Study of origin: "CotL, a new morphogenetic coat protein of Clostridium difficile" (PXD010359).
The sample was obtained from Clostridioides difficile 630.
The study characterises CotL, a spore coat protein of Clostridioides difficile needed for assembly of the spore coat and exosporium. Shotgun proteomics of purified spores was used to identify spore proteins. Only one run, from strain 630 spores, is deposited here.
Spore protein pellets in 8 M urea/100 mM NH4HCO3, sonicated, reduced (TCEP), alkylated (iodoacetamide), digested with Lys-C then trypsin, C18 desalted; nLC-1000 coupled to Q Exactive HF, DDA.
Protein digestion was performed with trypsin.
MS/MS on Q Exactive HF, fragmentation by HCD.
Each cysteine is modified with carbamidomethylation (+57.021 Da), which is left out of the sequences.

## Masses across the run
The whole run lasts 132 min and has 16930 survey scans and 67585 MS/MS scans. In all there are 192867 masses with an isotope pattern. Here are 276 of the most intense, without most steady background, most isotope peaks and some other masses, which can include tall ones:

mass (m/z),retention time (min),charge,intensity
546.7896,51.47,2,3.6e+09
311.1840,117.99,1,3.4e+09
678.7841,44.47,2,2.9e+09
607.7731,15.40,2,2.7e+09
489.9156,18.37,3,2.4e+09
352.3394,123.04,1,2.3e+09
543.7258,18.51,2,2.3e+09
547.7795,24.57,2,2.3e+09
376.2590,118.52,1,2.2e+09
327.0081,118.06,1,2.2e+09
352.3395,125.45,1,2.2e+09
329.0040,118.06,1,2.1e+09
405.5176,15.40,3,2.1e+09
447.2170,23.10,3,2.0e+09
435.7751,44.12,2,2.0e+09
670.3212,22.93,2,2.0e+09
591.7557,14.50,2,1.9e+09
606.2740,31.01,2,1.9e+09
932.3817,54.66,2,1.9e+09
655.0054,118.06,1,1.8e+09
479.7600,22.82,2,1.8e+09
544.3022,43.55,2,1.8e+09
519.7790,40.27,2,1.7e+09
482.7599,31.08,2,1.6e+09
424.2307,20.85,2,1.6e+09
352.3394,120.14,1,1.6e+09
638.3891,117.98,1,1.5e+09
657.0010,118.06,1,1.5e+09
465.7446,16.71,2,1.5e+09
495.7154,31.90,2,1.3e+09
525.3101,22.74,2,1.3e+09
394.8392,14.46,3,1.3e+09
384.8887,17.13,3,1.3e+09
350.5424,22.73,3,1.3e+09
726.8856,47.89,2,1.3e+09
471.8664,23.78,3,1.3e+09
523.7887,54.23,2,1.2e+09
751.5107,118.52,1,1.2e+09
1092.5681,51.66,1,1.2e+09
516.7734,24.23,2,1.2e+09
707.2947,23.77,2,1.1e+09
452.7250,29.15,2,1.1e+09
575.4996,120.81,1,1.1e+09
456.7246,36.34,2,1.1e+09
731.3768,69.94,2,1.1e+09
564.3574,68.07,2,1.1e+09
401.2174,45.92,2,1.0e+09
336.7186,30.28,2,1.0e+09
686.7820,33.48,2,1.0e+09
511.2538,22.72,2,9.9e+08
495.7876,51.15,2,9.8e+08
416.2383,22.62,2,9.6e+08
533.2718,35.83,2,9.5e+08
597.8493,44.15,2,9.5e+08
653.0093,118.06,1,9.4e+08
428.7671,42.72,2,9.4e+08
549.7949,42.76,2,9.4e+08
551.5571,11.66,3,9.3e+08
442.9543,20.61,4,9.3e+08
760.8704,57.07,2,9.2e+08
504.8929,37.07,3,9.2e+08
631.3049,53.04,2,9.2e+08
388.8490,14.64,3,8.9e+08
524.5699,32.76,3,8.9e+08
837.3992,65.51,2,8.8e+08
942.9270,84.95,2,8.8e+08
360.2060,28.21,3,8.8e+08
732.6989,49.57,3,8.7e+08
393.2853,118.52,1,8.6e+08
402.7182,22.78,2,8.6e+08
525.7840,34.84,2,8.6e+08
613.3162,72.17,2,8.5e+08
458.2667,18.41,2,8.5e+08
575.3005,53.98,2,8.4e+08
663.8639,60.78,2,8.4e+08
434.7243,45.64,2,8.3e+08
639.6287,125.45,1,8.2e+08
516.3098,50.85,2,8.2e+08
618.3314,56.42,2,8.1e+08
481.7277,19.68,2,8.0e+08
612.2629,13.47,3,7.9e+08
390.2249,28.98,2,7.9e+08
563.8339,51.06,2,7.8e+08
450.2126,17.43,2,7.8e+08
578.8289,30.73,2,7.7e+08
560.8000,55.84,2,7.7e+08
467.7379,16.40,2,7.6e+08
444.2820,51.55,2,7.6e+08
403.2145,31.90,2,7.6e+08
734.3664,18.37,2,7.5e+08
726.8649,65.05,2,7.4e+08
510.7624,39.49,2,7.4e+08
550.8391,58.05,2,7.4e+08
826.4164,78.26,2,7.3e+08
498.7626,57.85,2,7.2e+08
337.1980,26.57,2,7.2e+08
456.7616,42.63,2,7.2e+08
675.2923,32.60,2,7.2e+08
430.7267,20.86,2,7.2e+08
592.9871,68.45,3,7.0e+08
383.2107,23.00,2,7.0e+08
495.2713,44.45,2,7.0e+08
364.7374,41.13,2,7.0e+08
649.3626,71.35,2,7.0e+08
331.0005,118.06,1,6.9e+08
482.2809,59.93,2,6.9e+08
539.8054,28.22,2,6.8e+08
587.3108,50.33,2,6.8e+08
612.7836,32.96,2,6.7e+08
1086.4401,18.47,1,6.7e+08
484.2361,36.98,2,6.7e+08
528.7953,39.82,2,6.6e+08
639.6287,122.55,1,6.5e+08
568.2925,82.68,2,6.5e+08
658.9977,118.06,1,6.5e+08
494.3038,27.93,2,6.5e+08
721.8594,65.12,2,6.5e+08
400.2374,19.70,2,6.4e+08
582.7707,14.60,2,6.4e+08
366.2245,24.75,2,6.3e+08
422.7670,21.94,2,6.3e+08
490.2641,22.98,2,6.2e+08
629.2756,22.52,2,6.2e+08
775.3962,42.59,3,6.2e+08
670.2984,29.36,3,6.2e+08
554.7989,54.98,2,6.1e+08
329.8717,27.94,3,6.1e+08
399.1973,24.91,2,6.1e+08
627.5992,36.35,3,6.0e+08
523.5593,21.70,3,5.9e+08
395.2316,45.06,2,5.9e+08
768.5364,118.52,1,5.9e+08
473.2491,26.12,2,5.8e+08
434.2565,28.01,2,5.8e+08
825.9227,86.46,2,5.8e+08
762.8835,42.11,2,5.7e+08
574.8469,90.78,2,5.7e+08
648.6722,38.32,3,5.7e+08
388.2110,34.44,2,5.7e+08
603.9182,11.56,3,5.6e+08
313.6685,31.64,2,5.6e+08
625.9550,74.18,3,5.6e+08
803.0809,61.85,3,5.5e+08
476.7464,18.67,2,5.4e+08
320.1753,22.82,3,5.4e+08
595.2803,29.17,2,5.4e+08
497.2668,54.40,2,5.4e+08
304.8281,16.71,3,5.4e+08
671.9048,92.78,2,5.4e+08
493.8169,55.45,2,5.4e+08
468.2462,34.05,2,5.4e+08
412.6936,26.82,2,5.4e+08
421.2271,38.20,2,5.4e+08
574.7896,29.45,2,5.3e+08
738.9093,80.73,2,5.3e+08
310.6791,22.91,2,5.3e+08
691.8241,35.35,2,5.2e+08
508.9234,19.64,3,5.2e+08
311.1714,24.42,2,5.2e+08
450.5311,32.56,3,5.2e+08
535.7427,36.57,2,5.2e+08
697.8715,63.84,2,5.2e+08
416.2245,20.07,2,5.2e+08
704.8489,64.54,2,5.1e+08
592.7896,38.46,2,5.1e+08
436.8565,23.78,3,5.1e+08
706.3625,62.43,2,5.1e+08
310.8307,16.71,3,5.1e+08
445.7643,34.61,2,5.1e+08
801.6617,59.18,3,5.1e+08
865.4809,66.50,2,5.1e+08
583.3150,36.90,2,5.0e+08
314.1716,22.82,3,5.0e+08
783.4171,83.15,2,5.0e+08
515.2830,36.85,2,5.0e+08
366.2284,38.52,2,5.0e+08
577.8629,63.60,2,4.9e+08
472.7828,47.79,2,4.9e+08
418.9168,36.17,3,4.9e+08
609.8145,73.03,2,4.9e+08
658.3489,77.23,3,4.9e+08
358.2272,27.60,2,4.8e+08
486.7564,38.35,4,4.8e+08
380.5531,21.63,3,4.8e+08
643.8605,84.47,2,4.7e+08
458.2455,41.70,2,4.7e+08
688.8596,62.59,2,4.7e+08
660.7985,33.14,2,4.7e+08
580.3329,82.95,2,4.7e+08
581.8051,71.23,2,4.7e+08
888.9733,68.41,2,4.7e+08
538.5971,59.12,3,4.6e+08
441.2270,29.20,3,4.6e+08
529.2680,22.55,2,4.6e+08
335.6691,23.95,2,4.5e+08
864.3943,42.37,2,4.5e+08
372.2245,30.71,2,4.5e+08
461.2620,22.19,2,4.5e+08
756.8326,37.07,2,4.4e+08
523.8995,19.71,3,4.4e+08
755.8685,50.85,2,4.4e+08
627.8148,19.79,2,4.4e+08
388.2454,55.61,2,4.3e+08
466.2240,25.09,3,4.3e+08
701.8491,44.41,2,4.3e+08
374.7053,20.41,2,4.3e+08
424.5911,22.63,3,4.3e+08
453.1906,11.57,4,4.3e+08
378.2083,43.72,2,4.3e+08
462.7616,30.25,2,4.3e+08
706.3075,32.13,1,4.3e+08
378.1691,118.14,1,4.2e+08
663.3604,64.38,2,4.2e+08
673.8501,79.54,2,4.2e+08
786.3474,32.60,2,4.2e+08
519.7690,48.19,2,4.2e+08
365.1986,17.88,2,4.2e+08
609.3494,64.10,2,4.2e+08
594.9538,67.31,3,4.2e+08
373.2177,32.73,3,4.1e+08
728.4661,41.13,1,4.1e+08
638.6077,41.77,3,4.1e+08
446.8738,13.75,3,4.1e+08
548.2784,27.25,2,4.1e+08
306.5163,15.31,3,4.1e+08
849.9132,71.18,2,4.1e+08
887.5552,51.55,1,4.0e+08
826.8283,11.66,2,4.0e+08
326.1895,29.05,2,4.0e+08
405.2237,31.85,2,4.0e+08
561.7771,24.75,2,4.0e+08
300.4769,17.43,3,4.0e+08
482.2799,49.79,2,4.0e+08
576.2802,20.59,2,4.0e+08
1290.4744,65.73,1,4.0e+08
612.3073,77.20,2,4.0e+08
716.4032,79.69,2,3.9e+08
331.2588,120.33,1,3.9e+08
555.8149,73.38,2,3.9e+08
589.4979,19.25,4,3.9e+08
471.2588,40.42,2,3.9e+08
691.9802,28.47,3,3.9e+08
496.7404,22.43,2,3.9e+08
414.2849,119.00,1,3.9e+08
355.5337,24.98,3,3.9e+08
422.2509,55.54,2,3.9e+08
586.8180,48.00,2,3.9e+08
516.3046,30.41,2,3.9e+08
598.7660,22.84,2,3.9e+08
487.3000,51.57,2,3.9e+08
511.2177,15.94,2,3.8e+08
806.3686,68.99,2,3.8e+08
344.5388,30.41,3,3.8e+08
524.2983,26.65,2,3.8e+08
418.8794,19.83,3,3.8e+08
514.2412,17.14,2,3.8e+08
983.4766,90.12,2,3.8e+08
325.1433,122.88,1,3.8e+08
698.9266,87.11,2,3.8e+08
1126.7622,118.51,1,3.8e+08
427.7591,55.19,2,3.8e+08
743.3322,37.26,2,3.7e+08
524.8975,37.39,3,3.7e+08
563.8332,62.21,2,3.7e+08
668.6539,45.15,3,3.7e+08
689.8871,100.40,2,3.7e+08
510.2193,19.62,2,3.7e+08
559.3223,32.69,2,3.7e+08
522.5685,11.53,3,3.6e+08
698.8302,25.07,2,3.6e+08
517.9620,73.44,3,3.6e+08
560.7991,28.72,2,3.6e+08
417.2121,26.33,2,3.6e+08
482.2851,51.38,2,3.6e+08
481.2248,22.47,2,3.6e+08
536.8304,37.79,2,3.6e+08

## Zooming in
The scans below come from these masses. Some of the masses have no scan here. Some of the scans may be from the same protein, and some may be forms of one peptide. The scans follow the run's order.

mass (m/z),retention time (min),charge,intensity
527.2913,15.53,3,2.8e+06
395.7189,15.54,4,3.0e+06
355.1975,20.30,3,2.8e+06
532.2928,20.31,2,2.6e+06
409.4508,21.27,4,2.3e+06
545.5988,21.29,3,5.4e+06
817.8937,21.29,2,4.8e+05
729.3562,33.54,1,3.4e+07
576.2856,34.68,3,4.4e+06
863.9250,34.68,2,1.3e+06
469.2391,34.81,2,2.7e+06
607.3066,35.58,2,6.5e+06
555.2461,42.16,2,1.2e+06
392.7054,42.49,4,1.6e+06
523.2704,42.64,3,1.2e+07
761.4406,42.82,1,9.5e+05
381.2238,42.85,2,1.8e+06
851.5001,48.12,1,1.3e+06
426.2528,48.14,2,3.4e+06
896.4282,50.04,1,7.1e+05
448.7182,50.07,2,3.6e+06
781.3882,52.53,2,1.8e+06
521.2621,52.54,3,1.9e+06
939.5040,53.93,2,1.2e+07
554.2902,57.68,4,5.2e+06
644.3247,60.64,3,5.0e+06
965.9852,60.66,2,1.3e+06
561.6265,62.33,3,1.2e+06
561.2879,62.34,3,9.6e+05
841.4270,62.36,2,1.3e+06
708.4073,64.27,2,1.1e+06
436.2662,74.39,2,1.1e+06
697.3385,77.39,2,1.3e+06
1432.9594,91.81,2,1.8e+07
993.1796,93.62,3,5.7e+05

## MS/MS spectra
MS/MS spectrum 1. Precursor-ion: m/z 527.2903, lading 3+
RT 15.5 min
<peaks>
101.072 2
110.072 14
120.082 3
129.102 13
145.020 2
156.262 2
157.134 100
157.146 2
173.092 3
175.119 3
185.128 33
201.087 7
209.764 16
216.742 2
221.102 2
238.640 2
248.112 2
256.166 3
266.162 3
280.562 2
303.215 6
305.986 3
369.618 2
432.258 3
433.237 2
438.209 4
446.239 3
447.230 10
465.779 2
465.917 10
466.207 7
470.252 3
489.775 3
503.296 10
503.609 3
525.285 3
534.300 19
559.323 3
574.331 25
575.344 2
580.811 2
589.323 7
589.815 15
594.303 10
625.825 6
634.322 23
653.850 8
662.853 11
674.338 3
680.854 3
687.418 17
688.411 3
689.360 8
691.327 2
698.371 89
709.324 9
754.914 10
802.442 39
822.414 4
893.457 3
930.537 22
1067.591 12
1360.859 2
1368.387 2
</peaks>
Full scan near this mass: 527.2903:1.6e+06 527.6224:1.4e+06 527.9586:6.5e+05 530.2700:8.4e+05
Peak assignments: 101.07 immonium Q, 110.07 immonium H, 129.10 y(1)-H2O+, 157.13 a(2)+, 173.09 int. AE-CO, 185.13 b(2)+, 201.09 int. AE, 256.17 b(3)+, 266.16 int. HK, 303.22 y(2)+, 432.26 y(3)+, 447.23 b(8)++, 465.78 y(8)++, 465.92 y(12)+++, 466.21 int. AEQH, 503.30 y(4)+, 503.61 y(13)+++, 534.30 y(9)++, 574.33 y(5)+, 589.32 y(10)-H2O++, 589.82 y(10)-NH3++, 653.85 y(11)-H2O++, 662.85 y(11)++, 687.42 y(6)+, 689.36 y(12)-H2O++, 698.37 y(12)++, 754.91 y(13)++, 802.44 y(7)+, 893.46 b(8)+, 930.54 y(8)+, 1067.59 y(9)+
Peptide matches:
1) ALAEQHKDIAAERK: 0.99
Protein: Peptide chain release factor 1 (prfA, Q180Y2)

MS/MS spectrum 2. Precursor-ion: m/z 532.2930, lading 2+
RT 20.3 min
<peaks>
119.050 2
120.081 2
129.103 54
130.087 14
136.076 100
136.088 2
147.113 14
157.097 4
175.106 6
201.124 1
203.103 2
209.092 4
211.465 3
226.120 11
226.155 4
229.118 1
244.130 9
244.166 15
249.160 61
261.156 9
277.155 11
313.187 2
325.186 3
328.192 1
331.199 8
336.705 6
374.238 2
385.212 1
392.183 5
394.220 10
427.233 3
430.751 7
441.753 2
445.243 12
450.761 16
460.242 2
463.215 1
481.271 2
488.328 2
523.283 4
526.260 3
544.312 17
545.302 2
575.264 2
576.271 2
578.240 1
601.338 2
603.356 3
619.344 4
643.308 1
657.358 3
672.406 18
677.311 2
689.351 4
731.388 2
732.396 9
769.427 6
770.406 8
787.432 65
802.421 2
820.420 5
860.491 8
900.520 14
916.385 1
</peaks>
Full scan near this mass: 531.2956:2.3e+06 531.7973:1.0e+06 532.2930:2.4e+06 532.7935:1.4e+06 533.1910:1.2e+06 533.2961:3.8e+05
Peak assignments: 129.10 y(1)-H2O+, 130.09 y(1)-NH3+, 136.08 immonium Y, 147.11 y(1)+, 201.12 int. LD-CO, 226.16 y(2)-H2O+, 229.12 int. LD, 244.13 int. DK, 244.17 y(2)+, 249.16 a(2)+, 277.16 b(2)+, 313.19 y(3)-H2O+, 328.19 y(6)-NH3++, 331.20 y(3)+, 336.71 y(6)++, 385.21 y(7)-H2O++, 392.18 b(3)+, 394.22 y(7)++, 427.23 y(4)-H2O+, 441.75 y(8)-H2O++, 445.24 y(4)+, 450.76 y(8)++, 523.28 precursor-H2O++, 544.31 y(5)+, 601.34 b(5)-H2O+, 619.34 b(5)+, 672.41 y(6)+, 769.43 y(7)-H2O+, 770.41 y(7)-NH3+, 787.43 y(7)+, 820.42 b(7)+, 900.52 y(8)+
Peptide matches:
1) YLDKVNSPK: 0.99
Protein: 1-deoxy-D-xylulose-5-phosphate synthase (dxs, Q18B68)

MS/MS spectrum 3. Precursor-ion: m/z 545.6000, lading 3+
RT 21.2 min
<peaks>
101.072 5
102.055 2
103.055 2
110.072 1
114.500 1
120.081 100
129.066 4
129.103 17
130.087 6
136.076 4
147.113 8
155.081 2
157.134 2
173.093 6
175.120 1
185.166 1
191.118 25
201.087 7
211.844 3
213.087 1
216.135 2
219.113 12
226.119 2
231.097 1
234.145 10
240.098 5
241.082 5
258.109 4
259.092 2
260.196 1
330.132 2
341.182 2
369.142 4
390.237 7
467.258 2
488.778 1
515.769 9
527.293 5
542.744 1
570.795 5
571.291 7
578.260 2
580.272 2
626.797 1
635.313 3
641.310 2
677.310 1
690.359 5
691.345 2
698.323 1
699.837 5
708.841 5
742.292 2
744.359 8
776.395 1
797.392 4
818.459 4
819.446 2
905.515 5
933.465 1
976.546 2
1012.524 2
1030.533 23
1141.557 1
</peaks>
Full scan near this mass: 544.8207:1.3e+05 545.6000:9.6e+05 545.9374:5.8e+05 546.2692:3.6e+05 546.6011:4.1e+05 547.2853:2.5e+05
Peak assignments: 101.07 immonium Q, 102.06 immonium E, 110.07 immonium H, 120.08 immonium F, 129.10 y(1)-H2O+, 130.09 y(1)-NH3+, 136.08 immonium Y, 147.11 y(1)+, 173.09 int. AE-CO, 191.12 a(2)+, 201.09 int. AE, 213.09 int. PD, 216.14 y(2)-H2O+, 219.11 b(2)+, 226.12 int. QP, 231.10 int. EE-CO, 234.15 y(2)+, 240.10 int. EQ-H2O, 241.08 int. EE-H2O, 258.11 int. EQ, 259.09 int. EE, 330.13 int. AEE, 341.18 int. PDK, 390.24 y(4)+, 515.77 y(9)++, 527.29 y(5)+, 570.80 y(10)-H2O++, 571.29 y(10)-NH3++, 635.31 y(11)-H2O++, 690.36 y(6)+, 698.32 int. PDKYHG, 699.84 y(12)-H2O++, 708.84 y(12)++, 744.36 y(13)++, 818.46 y(7)+, 1012.52 y(9)-H2O+, 1030.53 y(9)+, 1141.56 y(10)-NH3+
Peptide matches:
1) FAEEQPDKYHGVSK: 0.99
Protein: 1-deoxy-D-xylulose-5-phosphate synthase (dxs, Q18B68)

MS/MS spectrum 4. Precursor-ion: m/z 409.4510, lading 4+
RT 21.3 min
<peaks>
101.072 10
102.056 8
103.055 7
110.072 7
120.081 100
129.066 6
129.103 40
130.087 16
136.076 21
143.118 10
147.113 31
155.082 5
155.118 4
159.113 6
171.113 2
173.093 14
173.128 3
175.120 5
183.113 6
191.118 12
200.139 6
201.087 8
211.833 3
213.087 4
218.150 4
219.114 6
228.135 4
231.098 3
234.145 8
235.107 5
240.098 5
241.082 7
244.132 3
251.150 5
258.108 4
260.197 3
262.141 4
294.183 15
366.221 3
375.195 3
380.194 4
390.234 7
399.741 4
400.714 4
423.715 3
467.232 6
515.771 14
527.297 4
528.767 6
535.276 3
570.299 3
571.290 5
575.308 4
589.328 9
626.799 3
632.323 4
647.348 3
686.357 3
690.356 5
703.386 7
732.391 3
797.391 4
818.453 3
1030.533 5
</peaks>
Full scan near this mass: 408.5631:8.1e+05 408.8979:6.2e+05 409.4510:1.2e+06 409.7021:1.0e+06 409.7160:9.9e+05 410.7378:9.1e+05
Same neutral mass as scan 3, in a different charge state and at about the same time. Recurring here: that scan's y(1)+, y(2)+, y(4)+, y(5)+, y(6)+, y(7)+, y(9)+ and y(9)++.
Peak assignments: 101.07 immonium Q, 102.06 immonium E, 110.07 immonium H, 120.08 immonium F, 129.10 y(1)-H2O+, 130.09 y(1)-NH3+, 136.08 immonium Y, 147.11 y(1)+, 173.09 int. AE-CO, 191.12 a(2)+, 201.09 int. AE, 213.09 int. PD, 219.11 b(2)+, 234.15 y(2)+, 240.10 int. EQ-H2O, 244.13 int. DK, 258.11 int. EQ, 390.23 y(4)+, 515.77 y(9)++, 527.30 y(5)+, 571.29 y(10)-NH3++, 690.36 y(6)+, 818.45 y(7)+, 1030.53 y(9)+
Peptide matches:
1) FAEEQPDKYHGVSK: 0.99
Protein: 1-deoxy-D-xylulose-5-phosphate synthase (dxs, Q18B68)

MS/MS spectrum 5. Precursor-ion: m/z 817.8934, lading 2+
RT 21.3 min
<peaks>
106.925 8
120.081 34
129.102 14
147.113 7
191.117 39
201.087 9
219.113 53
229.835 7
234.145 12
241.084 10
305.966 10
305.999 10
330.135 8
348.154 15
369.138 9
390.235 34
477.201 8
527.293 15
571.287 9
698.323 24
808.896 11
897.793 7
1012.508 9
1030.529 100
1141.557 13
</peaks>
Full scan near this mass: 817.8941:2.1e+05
The same neutral mass as scan 4, in a different charge state and at about the same time. Recurring here: that scan's b(2)+, y(1)+, y(2)+, y(4)+, y(5)+ and y(9)+.
Peak assignments: 120.08 immonium F, 129.10 y(1)-H2O+, 147.11 y(1)+, 191.12 a(2)+, 201.09 int. AE, 219.11 b(2)+, 234.15 y(2)+, 348.15 b(3)+, 390.24 y(4)+, 477.20 b(4)+, 527.29 y(5)+, 571.29 y(10)-NH3++, 698.32 int. PDKYHG, 808.90 precursor-H2O++, 1012.51 y(9)-H2O+, 1030.53 y(9)+, 1141.56 y(10)-NH3+
Peptide matches:
1) FAEEQPDKYHGVSK: 0.99
Protein: 1-deoxy-D-xylulose-5-phosphate synthase (dxs, Q18B68)

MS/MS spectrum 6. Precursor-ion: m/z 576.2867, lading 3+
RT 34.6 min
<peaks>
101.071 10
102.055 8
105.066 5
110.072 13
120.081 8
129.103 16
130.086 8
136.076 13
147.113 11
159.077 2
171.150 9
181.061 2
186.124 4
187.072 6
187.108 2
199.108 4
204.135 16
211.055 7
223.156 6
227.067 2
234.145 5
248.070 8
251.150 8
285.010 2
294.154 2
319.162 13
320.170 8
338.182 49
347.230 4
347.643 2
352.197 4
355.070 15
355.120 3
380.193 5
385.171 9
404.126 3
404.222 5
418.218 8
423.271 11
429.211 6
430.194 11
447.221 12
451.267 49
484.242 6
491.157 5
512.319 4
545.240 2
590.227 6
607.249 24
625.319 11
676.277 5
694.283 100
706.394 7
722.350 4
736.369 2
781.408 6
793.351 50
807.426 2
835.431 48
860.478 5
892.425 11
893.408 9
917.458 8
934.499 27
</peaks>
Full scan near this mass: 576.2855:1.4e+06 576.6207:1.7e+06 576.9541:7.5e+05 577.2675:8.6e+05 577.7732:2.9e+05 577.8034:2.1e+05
Peak assignments: 101.07 immonium Q, 102.06 immonium E, 110.07 immonium H, 129.10 y(1)-H2O+, 130.09 y(1)-NH3+, 147.11 y(1)+, 159.08 int. TG, 186.12 y(2)-H2O+, 187.07 int. GE, 187.11 y(2)-NH3+, 199.11 int. PT, 204.14 y(2)+, 223.16 int. HI-CO, 248.07 int. SC, 251.15 int. HI, 319.16 y(3)+, 320.17 b(3)-H2O+, 338.18 b(3)+, 347.64 y(6)++, 352.20 int. THI, 385.17 int. PTGE, 404.13 int. CQD, 418.22 b(8)++, 423.27 a(4)+, 429.21 y(4)-H2O+, 430.19 y(4)-NH3+, 447.22 y(4)+, 451.27 b(4)+, 484.24 int. PTGEV, 491.16 int. SCQD, 590.23 y(5)-NH3+, 607.25 y(5)+, 676.28 y(6)-H2O+, 694.28 y(6)+, 706.39 b(7)+, 793.35 y(7)+, 835.43 b(8)+, 892.43 y(8)+, 934.50 b(9)+
Peptide matches:
1) VTHIPTGEVVSCQDGK: 0.99
Protein: Peptide chain release factor 1 (prfA, Q180Y2)

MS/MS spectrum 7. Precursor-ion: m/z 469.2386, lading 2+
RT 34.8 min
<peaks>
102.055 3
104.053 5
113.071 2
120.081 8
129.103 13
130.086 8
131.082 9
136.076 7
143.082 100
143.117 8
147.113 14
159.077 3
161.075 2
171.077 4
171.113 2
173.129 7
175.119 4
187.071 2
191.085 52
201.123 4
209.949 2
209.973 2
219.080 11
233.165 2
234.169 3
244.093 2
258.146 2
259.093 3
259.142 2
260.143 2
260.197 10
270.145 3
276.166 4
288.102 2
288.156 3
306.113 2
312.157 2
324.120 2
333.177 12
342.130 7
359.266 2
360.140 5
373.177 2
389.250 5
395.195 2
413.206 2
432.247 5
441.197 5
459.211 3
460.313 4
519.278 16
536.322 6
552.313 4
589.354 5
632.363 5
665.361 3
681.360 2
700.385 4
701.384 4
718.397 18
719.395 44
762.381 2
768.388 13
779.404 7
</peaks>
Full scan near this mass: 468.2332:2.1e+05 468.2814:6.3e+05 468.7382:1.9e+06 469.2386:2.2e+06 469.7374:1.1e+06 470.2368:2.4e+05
Peak assignments: 102.06 immonium E, 104.05 immonium M, 129.10 y(1)-H2O+, 130.09 y(1)-NH3+, 147.11 y(1)+, 191.09 a(2)+, 219.08 b(2)+, 258.15 y(2)-H2O+, 260.14 y(5)++, 270.15 int. SIS-H2O, 288.10 b(3)-H2O+, 288.16 int. SIS, 306.11 b(3)+, 333.18 y(3)+, 432.25 y(4)+, 519.28 y(5)+, 632.36 y(6)+, 701.38 y(7)-H2O+, 719.40 y(7)+
Peptide matches:
1) SMSISVGEK: 0.95
Protein: 1-deoxy-D-xylulose-5-phosphate synthase (dxs, Q18B68)

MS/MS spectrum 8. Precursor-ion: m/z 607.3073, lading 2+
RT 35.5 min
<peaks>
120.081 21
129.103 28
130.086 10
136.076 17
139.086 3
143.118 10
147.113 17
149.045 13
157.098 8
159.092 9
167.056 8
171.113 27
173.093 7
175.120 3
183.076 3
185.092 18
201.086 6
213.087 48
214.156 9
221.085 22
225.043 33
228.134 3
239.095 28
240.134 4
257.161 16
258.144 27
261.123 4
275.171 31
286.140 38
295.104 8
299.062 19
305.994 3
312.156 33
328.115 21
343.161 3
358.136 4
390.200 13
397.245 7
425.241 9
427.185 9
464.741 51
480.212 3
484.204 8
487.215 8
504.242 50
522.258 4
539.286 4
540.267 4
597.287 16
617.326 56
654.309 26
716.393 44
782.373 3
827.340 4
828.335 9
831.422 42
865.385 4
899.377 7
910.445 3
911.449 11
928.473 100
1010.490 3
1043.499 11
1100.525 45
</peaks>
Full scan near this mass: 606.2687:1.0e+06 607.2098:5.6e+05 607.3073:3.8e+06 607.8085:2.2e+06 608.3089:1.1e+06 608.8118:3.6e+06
Peak assignments: 129.10 y(1)-H2O+, 130.09 y(1)-NH3+, 143.12 a(2)+, 147.11 y(1)+, 171.11 b(2)+, 185.09 int. DP-CO, 213.09 int. DP, 228.13 int. IN, 257.16 y(2)-H2O+, 258.14 a(3)+, 275.17 y(2)+, 286.14 b(3)+, 312.16 int. PDV, 328.12 int. DPD, 343.16 int. IND, 358.14 int. NDQ, 390.20 y(3)+, 425.24 int. PDVI, 427.19 int. DPDV, 464.74 y(8)++, 480.21 b(5)-H2O+, 487.22 y(4)-NH3+, 504.24 y(4)+, 522.26 y(9)++, 539.29 int. PDVIN, 597.29 b(6)+, 617.33 y(5)+, 654.31 int. PDVIND, 716.39 y(6)+, 831.42 y(7)+, 911.45 y(8)-NH3+, 928.47 y(8)+, 1043.50 y(9)+, 1100.53 y(10)+
Peptide matches:
1) IGDPDVINDQK: 0.99
Protein: Peptide chain release factor 1 (prfA, Q180Y2)

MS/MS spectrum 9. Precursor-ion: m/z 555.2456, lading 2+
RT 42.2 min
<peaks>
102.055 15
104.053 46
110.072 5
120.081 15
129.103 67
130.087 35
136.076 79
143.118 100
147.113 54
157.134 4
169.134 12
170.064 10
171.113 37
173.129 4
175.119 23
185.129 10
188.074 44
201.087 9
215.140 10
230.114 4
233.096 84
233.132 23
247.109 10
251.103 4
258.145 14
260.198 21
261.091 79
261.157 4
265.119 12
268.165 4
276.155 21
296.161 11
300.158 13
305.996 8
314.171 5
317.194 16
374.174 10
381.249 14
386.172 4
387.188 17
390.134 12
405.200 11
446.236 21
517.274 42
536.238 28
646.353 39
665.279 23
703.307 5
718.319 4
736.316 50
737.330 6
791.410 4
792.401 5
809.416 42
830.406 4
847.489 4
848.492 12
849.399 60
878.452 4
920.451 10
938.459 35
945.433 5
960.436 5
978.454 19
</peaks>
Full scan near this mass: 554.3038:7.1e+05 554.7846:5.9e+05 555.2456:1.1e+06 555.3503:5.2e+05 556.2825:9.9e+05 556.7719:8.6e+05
Peak assignments: 102.06 immonium E, 104.05 immonium M, 129.10 y(1)-H2O+, 130.09 y(1)-NH3+, 147.11 y(1)+, 233.10 a(2)+, 258.15 y(2)-H2O+, 261.09 b(2)+, 276.16 y(2)+, 296.16 int. ELA-H2O, 314.17 int. ELA, 374.17 b(3)+, 387.19 y(3)-H2O+, 390.13 int. EME, 405.20 y(3)+, 536.24 y(4)+, 665.28 y(5)+, 736.32 y(6)+, 849.40 y(7)+, 960.44 y(8)-H2O+, 978.45 y(8)+
Peptide matches:
1) MELAEMEEK: 0.99
Protein: Peptide chain release factor 1 (prfA, Q180Y2)

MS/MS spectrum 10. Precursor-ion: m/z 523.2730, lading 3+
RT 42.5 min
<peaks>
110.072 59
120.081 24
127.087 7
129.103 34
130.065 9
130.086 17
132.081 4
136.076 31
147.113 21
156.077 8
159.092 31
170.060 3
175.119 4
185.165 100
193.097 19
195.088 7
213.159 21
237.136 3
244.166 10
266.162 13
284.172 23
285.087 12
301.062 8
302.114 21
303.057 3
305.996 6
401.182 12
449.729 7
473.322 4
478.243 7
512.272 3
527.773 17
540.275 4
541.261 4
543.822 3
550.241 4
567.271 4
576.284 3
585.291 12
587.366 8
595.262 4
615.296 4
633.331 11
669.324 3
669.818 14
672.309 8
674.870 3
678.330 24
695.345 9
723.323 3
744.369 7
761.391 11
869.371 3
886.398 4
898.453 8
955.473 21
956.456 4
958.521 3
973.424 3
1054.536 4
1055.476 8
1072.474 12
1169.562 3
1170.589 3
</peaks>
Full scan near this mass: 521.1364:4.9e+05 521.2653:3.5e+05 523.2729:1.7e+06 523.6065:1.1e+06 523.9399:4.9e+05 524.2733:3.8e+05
Peak assignments: 110.07 immonium H, 129.10 y(1)-H2O+, 130.09 y(1)-NH3+, 136.08 immonium Y, 147.11 y(1)+, 159.09 immonium W, 185.17 a(2)+, 195.09 int. GH, 213.16 b(2)+, 237.14 int. VH, 266.16 y(2)-H2O+, 284.17 y(2)+, 302.11 int. WD, 401.18 int. VWD, 449.73 y(7)++, 478.24 y(8)++, 527.77 y(9)++, 576.28 y(10)-H2O++, 585.29 y(10)++, 633.33 y(5)+, 669.32 y(11)-H2O++, 669.82 y(11)-NH3++, 678.33 y(11)++, 744.37 y(6)-NH3+, 761.39 y(6)+, 898.45 y(7)+, 955.47 y(8)+, 1054.54 y(9)+, 1169.56 y(10)+
Peptide matches:
1) IVWDVGHQSYVHK: 0.99
Protein: 1-deoxy-D-xylulose-5-phosphate synthase (dxs, Q18B68)

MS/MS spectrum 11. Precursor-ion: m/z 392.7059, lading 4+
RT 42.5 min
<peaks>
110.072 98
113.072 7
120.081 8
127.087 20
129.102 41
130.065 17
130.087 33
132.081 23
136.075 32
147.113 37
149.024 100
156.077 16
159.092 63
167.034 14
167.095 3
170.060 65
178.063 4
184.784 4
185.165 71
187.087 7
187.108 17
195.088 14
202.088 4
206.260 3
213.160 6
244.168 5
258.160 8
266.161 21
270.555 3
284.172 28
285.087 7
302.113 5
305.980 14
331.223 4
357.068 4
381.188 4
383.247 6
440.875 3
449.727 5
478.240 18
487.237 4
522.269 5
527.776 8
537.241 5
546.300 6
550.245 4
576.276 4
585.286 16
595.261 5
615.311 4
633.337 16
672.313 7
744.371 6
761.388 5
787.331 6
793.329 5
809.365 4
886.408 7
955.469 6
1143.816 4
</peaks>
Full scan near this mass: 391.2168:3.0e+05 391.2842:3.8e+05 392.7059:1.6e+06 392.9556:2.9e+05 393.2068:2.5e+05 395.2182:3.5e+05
Same neutral mass as scan 10, at another charge and at about the same time. The peaks in common include that scan's y(2)+, y(5)+, y(6)+, y(7)++, y(8)+, y(8)++, y(9)++ and y(10)++.
Peak assignments: 110.07 immonium H, 129.10 y(1)-H2O+, 130.09 y(1)-NH3+, 136.08 immonium Y, 147.11 y(1)+, 159.09 immonium W, 167.10 int. GH-CO, 185.17 a(2)+, 195.09 int. GH, 213.16 b(2)+, 266.16 y(2)-H2O+, 284.17 y(2)+, 302.11 int. WD, 383.25 y(3)+, 449.73 y(7)++, 478.24 y(8)++, 527.78 y(9)++, 546.30 y(4)+, 576.28 y(10)-H2O++, 585.29 y(10)++, 633.34 y(5)+, 744.37 y(6)-NH3+, 761.39 y(6)+, 955.47 y(8)+
Peptide matches:
1) IVWDVGHQSYVHK: 0.99
Protein: 1-deoxy-D-xylulose-5-phosphate synthase (dxs, Q18B68)

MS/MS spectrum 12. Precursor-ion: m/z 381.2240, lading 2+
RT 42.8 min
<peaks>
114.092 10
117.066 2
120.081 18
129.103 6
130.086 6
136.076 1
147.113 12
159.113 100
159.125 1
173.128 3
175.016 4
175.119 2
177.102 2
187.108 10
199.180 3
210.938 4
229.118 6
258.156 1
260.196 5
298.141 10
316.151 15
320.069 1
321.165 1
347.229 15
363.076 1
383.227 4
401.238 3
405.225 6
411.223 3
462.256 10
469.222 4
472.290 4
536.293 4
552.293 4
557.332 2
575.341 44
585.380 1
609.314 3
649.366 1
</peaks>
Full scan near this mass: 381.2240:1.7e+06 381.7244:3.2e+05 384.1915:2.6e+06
Peak assignments: 129.10 y(1)-H2O+, 130.09 y(1)-NH3+, 147.11 y(1)+, 159.11 a(2)+, 187.11 b(2)+, 229.12 int. LD, 260.20 y(2)+, 298.14 int. LDS-H2O, 316.15 int. LDS, 347.23 y(3)+, 462.26 y(4)+, 557.33 y(5)-H2O+, 575.34 y(5)+
Peptide matches:
1) SVLDSIK: 0.90
Protein: Peptide chain release factor 1 (prfA, Q180Y2)

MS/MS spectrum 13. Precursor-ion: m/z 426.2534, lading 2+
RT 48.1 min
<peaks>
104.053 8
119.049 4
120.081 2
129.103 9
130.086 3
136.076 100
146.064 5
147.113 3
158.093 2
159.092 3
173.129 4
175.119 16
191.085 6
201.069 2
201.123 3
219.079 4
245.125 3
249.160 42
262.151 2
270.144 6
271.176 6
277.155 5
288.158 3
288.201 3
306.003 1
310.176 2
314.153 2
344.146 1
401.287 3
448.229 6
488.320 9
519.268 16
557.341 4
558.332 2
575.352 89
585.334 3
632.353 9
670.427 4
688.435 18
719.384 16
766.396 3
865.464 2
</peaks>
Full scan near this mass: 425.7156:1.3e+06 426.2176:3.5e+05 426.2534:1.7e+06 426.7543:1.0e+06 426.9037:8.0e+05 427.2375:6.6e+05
Peak assignments: 136.08 immonium Y, 158.09 y(1)-NH3+, 173.13 int. LS-CO, 175.12 y(1)+, 201.12 int. LS, 249.16 a(2)+, 270.14 int. LSS-H2O, 271.18 y(2)-NH3+, 277.16 b(2)+, 288.16 int. LSS, 288.20 y(2)+, 401.29 y(3)+, 488.32 y(4)+, 557.34 y(5)-H2O+, 575.35 y(5)+, 670.43 y(6)-H2O+, 688.44 y(6)+
Peptide matches:
1) YLSSIIR: 0.99
Protein: 1-deoxy-D-xylulose-5-phosphate synthase (dxs, Q18B68)
Apparently also in the isolation window: MSIAWSR, charge 2, m/z 425.71; its peaks: 219.08 b(2)+, 262.15 y(2)+, 448.23 y(3)+, 519.27 y(4)+, 632.35 y(5)+, 719.38 y(6)+

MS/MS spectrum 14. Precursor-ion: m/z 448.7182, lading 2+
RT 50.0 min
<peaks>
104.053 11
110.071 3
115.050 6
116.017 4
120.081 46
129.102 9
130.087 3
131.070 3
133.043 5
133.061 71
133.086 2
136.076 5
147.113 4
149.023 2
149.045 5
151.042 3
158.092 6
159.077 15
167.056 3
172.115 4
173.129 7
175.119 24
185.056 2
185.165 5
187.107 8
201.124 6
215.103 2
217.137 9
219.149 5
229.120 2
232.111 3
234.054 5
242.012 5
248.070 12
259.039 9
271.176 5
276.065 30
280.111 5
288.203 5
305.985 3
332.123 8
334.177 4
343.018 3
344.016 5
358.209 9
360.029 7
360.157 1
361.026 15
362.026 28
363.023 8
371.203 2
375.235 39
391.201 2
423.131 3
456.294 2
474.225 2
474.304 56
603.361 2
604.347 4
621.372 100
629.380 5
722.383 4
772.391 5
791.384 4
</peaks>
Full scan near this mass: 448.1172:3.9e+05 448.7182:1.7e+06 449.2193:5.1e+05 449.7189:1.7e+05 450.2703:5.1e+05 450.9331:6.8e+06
Peak assignments: 120.08 immonium F, 133.04 immonium C(cam), 158.09 y(1)-NH3+, 173.13 int. SL-CO, 175.12 y(1)+, 187.11 int. VS, 201.12 int. SL, 248.07 a(2)+, 271.18 y(2)-NH3+, 276.07 b(2)+, 288.20 y(2)+, 334.18 int. FVS, 358.21 y(3)-NH3+, 375.24 y(3)+, 391.20 y(6)++, 423.13 b(3)+, 456.29 y(4)-H2O+, 474.30 y(4)+, 603.36 y(5)-H2O+, 604.35 y(5)-NH3+, 621.37 y(5)+
Peptide matches:
1) DCFVSLR: 0.99
Protein: 1-deoxy-D-xylulose-5-phosphate synthase (dxs, Q18B68)

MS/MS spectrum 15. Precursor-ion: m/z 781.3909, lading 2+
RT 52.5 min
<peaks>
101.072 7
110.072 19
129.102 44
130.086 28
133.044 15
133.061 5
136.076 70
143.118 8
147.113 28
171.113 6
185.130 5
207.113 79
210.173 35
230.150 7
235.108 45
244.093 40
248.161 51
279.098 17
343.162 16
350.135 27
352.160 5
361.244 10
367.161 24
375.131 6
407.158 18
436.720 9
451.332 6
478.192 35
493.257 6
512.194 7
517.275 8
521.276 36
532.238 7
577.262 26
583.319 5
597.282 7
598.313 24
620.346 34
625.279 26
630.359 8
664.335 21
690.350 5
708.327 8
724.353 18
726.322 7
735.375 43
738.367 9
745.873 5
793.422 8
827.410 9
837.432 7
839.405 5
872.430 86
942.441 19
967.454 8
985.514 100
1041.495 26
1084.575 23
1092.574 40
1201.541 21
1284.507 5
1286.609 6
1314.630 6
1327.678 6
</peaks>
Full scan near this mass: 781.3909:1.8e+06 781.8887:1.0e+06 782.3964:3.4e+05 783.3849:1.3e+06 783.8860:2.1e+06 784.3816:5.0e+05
Peak assignments: 101.07 immonium Q, 110.07 immonium H, 129.10 y(1)-H2O+, 130.09 y(1)-NH3+, 133.04 immonium C(cam), 136.08 immonium Y, 147.11 y(1)+, 207.11 a(2)+, 230.15 y(2)-H2O+, 235.11 b(2)+, 244.09 int. DQ, 248.16 y(2)+, 279.10 int. YD, 343.16 int. DQV, 350.14 b(3)+, 352.16 int. HDV, 361.24 y(3)+, 375.13 int. DVC, 407.16 int. YDQ, 436.72 y(7)++, 478.19 b(4)+, 493.26 y(8)++, 512.19 int. HDVC, 521.28 y(4)+, 577.26 b(5)+, 598.31 y(10)-NH3++, 620.35 y(5)+, 664.34 y(11)++, 690.35 b(6)+, 708.33 b(12)++, 735.38 y(6)+, 745.87 y(12)++, 827.41 b(7)+, 872.43 y(7)+, 942.44 b(8)+, 985.51 y(8)+, 1041.50 b(9)+, 1084.58 y(9)+, 1201.54 b(10)+, 1314.63 b(11)+, 1327.68 y(11)+
Peptide matches:
1) AYDQVIHDVCITK: 0.99
Protein: 1-deoxy-D-xylulose-5-phosphate synthase (dxs, Q18B68)

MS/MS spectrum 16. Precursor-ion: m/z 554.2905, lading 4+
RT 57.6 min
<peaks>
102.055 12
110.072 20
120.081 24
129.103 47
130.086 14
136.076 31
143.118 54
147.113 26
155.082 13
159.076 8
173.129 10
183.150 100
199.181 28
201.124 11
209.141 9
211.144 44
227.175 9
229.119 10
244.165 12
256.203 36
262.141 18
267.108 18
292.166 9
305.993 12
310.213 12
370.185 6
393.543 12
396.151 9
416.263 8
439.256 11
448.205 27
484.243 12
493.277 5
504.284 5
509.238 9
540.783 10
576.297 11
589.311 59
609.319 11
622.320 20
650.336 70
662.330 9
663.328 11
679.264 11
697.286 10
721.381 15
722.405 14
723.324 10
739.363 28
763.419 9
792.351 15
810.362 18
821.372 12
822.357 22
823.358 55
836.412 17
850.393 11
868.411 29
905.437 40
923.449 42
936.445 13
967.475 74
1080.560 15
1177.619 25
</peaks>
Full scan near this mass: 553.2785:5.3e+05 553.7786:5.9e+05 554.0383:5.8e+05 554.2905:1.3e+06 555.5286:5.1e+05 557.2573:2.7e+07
Peak assignments: no ion series assigned
Peptide matches: no peptide assigned

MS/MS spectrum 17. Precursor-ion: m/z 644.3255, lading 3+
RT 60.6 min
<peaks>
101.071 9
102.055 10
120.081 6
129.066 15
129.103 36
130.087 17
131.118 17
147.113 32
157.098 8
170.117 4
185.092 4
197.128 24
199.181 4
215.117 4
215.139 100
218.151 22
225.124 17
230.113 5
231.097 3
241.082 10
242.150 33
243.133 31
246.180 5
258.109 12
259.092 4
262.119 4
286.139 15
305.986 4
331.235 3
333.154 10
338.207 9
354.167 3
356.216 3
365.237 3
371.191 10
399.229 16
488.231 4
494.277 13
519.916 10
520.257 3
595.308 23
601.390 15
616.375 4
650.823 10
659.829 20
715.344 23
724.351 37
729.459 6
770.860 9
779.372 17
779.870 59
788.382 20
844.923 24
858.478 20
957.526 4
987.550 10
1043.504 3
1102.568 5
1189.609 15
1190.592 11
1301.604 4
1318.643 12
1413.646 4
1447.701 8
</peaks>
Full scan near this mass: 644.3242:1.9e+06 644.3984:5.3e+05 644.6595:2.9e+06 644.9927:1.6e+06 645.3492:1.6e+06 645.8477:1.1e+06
Peak assignments: 101.07 immonium Q, 102.06 a(1)+, 129.10 y(1)-H2O+, 130.09 y(1)-NH3+, 147.11 y(1)+, 215.14 a(2)+, 218.15 y(2)+, 225.12 b(2)-H2O+, 230.11 int. QE-CO, 231.10 int. EE-CO, 241.08 int. EE-H2O, 242.15 int. LQ, 243.13 b(2)+, 258.11 int. QE, 259.09 int. EE, 331.24 y(3)+, 338.21 b(3)-H2O+, 356.22 b(3)+, 365.24 y(6)++, 371.19 int. LQE, 494.28 y(8)++, 595.31 y(10)++, 616.38 y(5)+, 650.82 y(11)-H2O++, 659.83 y(11)++, 715.34 y(12)-H2O++, 724.35 y(12)++, 729.46 y(6)+, 779.37 y(13)-H2O++, 779.87 y(13)-NH3++, 788.38 y(13)++, 844.92 y(14)++, 987.55 y(8)+, 1102.57 y(9)+, 1189.61 y(10)+, 1318.64 y(11)+, 1447.70 y(12)+
Peptide matches:
1) EILQEESDEELRELAK: 0.99
Protein: Peptide chain release factor 1 (prfA, Q180Y2)

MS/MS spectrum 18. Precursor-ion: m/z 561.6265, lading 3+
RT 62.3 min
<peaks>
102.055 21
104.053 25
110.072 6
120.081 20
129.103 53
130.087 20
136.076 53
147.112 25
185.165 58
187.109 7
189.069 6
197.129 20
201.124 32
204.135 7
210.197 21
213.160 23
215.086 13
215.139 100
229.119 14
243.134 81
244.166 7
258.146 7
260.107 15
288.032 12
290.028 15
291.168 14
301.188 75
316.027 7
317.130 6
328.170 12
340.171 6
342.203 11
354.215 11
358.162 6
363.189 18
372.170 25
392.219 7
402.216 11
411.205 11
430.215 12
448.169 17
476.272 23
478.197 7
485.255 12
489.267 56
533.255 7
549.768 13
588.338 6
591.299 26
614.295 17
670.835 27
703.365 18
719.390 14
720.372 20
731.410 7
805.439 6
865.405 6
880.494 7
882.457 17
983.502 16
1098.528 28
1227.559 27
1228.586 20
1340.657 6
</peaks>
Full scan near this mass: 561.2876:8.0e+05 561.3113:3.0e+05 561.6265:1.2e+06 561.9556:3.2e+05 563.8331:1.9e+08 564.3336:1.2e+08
Peak assignments: 102.06 immonium E, 129.10 y(1)-H2O+, 130.09 y(1)-NH3+, 136.08 immonium Y, 147.11 y(1)+, 185.17 int. VL-CO, 201.12 int. LS, 213.16 int. VL, 215.14 a(2)+, 229.12 int. EV, 243.13 b(2)+, 258.15 y(2)-H2O+, 342.20 b(3)+, 358.16 int. LED, 363.19 y(3)+, 476.27 y(4)+, 549.77 y(9)++, 591.30 y(5)+, 614.30 y(10)++, 670.84 y(11)++, 719.39 y(6)+, 720.37 y(12)++, 882.46 y(7)+, 983.50 y(8)+, 1098.53 y(9)+, 1227.56 y(10)+, 1340.66 y(11)+
Peptide matches:
1) LEVLEDTYKDLSEK isolated at M+1: 0.99
Protein: Peptide chain release factor 1 (prfA, Q180Y2)

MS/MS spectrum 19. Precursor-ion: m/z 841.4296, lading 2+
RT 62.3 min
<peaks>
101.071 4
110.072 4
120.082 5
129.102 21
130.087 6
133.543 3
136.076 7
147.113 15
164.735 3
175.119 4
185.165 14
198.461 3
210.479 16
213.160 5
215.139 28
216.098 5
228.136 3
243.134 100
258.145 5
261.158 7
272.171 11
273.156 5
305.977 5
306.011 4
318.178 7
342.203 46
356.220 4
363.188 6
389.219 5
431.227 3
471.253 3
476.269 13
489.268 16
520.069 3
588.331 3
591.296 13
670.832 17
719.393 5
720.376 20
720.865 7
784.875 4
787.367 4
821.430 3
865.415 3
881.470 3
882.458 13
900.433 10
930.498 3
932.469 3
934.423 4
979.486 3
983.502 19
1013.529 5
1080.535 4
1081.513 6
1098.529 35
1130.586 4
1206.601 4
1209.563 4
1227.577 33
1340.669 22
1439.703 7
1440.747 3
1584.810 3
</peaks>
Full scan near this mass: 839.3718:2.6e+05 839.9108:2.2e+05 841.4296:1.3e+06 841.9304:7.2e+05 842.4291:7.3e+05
Peak assignments: 129.10 y(1)-H2O+, 130.09 y(1)-NH3+, 136.08 immonium Y, 147.11 y(1)+, 185.17 int. VL-CO, 213.16 int. VL, 215.14 a(2)+, 243.13 b(2)+, 258.15 y(2)-H2O+, 342.20 b(3)+, 363.19 y(3)+, 476.27 y(4)+, 591.30 y(5)+, 670.83 y(11)++, 719.39 y(6)+, 720.38 y(12)++, 784.88 y(13)++, 865.42 y(7)-NH3+, 882.46 y(7)+, 983.50 y(8)+, 1080.54 y(9)-H2O+, 1081.51 y(9)-NH3+, 1098.53 y(9)+, 1206.60 b(10)+, 1209.56 y(10)-H2O+, 1227.58 y(10)+, 1340.67 y(11)+, 1439.70 y(12)+
Peptide matches:
1) LEVLEDTYKDLSEK: 0.99
Protein: Peptide chain release factor 1 (prfA, Q180Y2)

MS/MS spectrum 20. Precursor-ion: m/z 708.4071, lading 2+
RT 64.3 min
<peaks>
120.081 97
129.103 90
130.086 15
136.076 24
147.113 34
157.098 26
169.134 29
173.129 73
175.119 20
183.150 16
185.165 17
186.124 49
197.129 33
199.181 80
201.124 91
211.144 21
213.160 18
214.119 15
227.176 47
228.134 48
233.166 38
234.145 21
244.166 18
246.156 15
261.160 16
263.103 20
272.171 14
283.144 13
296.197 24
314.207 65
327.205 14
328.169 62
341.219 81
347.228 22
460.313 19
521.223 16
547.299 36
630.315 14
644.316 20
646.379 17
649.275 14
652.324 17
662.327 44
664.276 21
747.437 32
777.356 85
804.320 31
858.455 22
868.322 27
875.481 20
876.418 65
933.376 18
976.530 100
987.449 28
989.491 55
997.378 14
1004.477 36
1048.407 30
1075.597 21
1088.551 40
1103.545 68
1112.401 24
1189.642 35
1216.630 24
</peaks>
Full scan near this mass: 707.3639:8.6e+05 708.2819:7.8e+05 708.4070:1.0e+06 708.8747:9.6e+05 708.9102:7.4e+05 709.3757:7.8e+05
Peak assignments: 129.10 y(1)-H2O+, 130.09 y(1)-NH3+, 147.11 y(1)+, 199.18 a(2)+, 227.18 b(2)+, 234.15 y(2)+, 296.20 int. ILS-H2O, 314.21 int. ILS, 327.21 int. LNV, 341.22 b(3)+, 347.23 y(3)+, 460.31 y(4)+, 646.38 y(6)+, 858.46 y(8)-NH3+, 875.48 y(8)+, 976.53 y(9)+, 1075.60 y(10)+, 1189.64 y(11)+
Peptide matches:
1) ILNVTQTGEILSK: 0.99
Protein: 1-deoxy-D-xylulose-5-phosphate synthase (dxs, Q18B68)

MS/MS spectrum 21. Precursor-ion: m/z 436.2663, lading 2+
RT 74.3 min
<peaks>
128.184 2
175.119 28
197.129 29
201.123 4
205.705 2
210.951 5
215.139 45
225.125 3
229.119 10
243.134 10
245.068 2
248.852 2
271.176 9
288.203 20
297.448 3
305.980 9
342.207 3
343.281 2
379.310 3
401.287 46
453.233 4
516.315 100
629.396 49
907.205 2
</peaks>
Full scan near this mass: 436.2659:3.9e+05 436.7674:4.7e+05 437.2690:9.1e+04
Peak assignments: 175.12 y(1)+, 201.12 int. ID-CO, 215.14 a(2)+, 225.13 b(2)-H2O+, 229.12 int. ID, 243.13 b(2)+, 271.18 y(2)-NH3+, 288.20 y(2)+, 401.29 y(3)+, 453.23 b(4)-H2O+, 516.32 y(4)+, 629.40 y(5)+
Peptide matches:
1) ELIDILR: 0.98
Protein: 1-deoxy-D-xylulose-5-phosphate synthase (dxs, Q18B68)

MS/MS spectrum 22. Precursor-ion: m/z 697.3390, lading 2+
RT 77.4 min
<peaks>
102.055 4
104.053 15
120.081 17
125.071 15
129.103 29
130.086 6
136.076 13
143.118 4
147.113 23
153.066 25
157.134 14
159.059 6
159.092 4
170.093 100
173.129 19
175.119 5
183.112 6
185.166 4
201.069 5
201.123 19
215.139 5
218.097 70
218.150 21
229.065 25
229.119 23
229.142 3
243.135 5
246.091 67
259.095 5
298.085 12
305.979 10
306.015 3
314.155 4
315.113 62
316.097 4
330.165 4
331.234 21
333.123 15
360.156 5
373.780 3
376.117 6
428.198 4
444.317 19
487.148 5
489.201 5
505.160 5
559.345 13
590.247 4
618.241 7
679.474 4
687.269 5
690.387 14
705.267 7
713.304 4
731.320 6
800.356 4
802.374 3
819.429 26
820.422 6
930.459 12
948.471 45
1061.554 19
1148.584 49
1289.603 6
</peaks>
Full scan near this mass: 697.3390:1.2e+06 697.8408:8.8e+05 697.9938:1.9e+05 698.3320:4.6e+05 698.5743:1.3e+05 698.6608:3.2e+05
Peak assignments: 102.06 immonium E, 104.05 immonium M, 129.10 y(1)-H2O+, 130.09 y(1)-NH3+, 147.11 y(1)+, 201.12 y(2)-NH3+, 215.14 int. IE-CO, 218.10 a(2)+, 218.15 y(2)+, 229.07 b(2)-NH3+, 229.12 int. DL, 243.14 int. IE, 246.09 b(2)+, 259.10 int. EE, 315.11 b(3)-H2O+, 316.10 b(3)-NH3+, 330.17 int. SIE, 331.23 y(3)+, 333.12 b(3)+, 376.12 int. EMD, 428.20 b(4)-H2O+, 444.32 y(4)+, 489.20 int. EMDL, 505.16 int. EEMD, 559.35 y(5)+, 687.27 b(6)-NH3+, 690.39 y(6)+, 819.43 y(7)+, 930.46 y(8)-H2O+, 948.47 y(8)+, 1061.55 y(9)+, 1148.58 y(10)+
Peptide matches:
1) NMSIEEMDLLAK: 0.99
Protein: 1-deoxy-D-xylulose-5-phosphate synthase (dxs, Q18B68)

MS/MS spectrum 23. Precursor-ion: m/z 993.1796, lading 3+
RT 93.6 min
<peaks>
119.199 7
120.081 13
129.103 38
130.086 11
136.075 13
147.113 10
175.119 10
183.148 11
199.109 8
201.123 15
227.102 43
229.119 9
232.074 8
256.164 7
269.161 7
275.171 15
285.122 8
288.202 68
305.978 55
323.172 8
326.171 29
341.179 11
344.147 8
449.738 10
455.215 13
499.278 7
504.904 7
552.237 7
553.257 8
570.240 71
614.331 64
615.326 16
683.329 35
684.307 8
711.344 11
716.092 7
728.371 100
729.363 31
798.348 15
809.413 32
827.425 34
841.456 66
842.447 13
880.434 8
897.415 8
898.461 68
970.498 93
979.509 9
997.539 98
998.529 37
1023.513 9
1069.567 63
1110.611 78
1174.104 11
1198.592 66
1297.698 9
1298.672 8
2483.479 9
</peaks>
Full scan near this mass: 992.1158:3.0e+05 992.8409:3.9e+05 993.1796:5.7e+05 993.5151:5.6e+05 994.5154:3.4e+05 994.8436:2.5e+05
Peak assignments: 175.12 y(1)+, 199.11 int. PE-CO, 201.12 int. TV, 227.10 int. PE, 229.12 int. EV, 288.20 y(2)+, 326.17 int. PEV, 344.15 int. VED, 449.74 b(9)++, 455.22 int. PEVE, 499.28 b(10)++, 570.24 int. PEVED, 614.33 y(5)+, 711.34 y(6)-NH3+, 728.37 b(7)+, 809.41 b(8)-H2O+, 827.43 b(8)+, 841.46 y(7)+, 898.46 b(9)+, 970.50 y(8)+, 979.51 b(10)-H2O+, 997.54 b(10)+, 1069.57 y(9)+, 1110.61 b(11)+, 1198.59 y(10)+, 1297.70 y(11)+
Peptide matches:
1) IHTSTSTVAVLPEVEDVEVEINPNDLR isolated at M+1: 0.99
Protein: Peptide chain release factor 1 (prfA, Q180Y2)

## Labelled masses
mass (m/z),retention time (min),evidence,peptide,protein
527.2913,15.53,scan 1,ALAEQHKDIAAERK,prfA
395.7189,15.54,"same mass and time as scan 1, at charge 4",ALAEQHKDIAAERK,prfA
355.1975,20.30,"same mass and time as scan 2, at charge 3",YLDKVNSPK,dxs
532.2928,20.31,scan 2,YLDKVNSPK,dxs
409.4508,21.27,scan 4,FAEEQPDKYHGVSK,dxs
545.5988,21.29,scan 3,FAEEQPDKYHGVSK,dxs
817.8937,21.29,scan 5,FAEEQPDKYHGVSK,dxs
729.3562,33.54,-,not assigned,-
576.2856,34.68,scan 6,VTHIPTGEVVSCQDGK,prfA
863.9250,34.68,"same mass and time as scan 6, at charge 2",VTHIPTGEVVSCQDGK,prfA
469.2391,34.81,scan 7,SMSISVGEK,dxs
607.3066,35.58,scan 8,IGDPDVINDQK,prfA
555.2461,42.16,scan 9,MELAEMEEK,prfA
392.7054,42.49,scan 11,IVWDVGHQSYVHK,dxs
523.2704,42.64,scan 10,IVWDVGHQSYVHK,dxs
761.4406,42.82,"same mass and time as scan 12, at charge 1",SVLDSIK,prfA
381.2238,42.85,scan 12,SVLDSIK,prfA
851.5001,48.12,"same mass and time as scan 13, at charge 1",YLSSIIR,dxs
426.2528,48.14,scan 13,YLSSIIR,dxs
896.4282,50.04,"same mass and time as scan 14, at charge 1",DCFVSLR,dxs
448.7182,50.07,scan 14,DCFVSLR,dxs
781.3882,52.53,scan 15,AYDQVIHDVCITK,dxs
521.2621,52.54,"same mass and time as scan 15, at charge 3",AYDQVIHDVCITK,dxs
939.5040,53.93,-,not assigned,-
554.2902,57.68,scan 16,not assigned,-
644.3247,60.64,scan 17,EILQEESDEELRELAK,prfA
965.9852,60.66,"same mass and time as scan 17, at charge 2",EILQEESDEELRELAK,prfA
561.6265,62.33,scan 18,LEVLEDTYKDLSEK isolated at M+1,prfA
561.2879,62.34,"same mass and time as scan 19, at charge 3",LEVLEDTYKDLSEK,prfA
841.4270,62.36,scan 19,LEVLEDTYKDLSEK,prfA
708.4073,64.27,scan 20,ILNVTQTGEILSK,dxs
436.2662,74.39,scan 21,ELIDILR,dxs
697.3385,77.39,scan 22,NMSIEEMDLLAK,dxs
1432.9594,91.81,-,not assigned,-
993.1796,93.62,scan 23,IHTSTSTVAVLPEVEDVEVEINPNDLR isolated at M+1,prfA

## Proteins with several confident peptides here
- Scans 1, 6, 8, 9, 12, 17, 18, 19 and 23: 8 peptides of Peptide chain release factor 1 (prfA, Q180Y2). These scans cover residues 5-29, 53-59, 63-87, 195-221, 244-259 and 280-293 of its 354 residues.
- Scans 2, 3, 4, 5, 7, 10, 11, 13, 14, 15, 20, 21 and 22: 10 peptides of 1-deoxy-D-xylulose-5-phosphate synthase (dxs, Q18B68). These scans cover residues 4-12, 16-27, 68-80, 87-93, 189-195, 209-221, 260-266, 289-302, 316-324 and 395-407 of its 621 residues.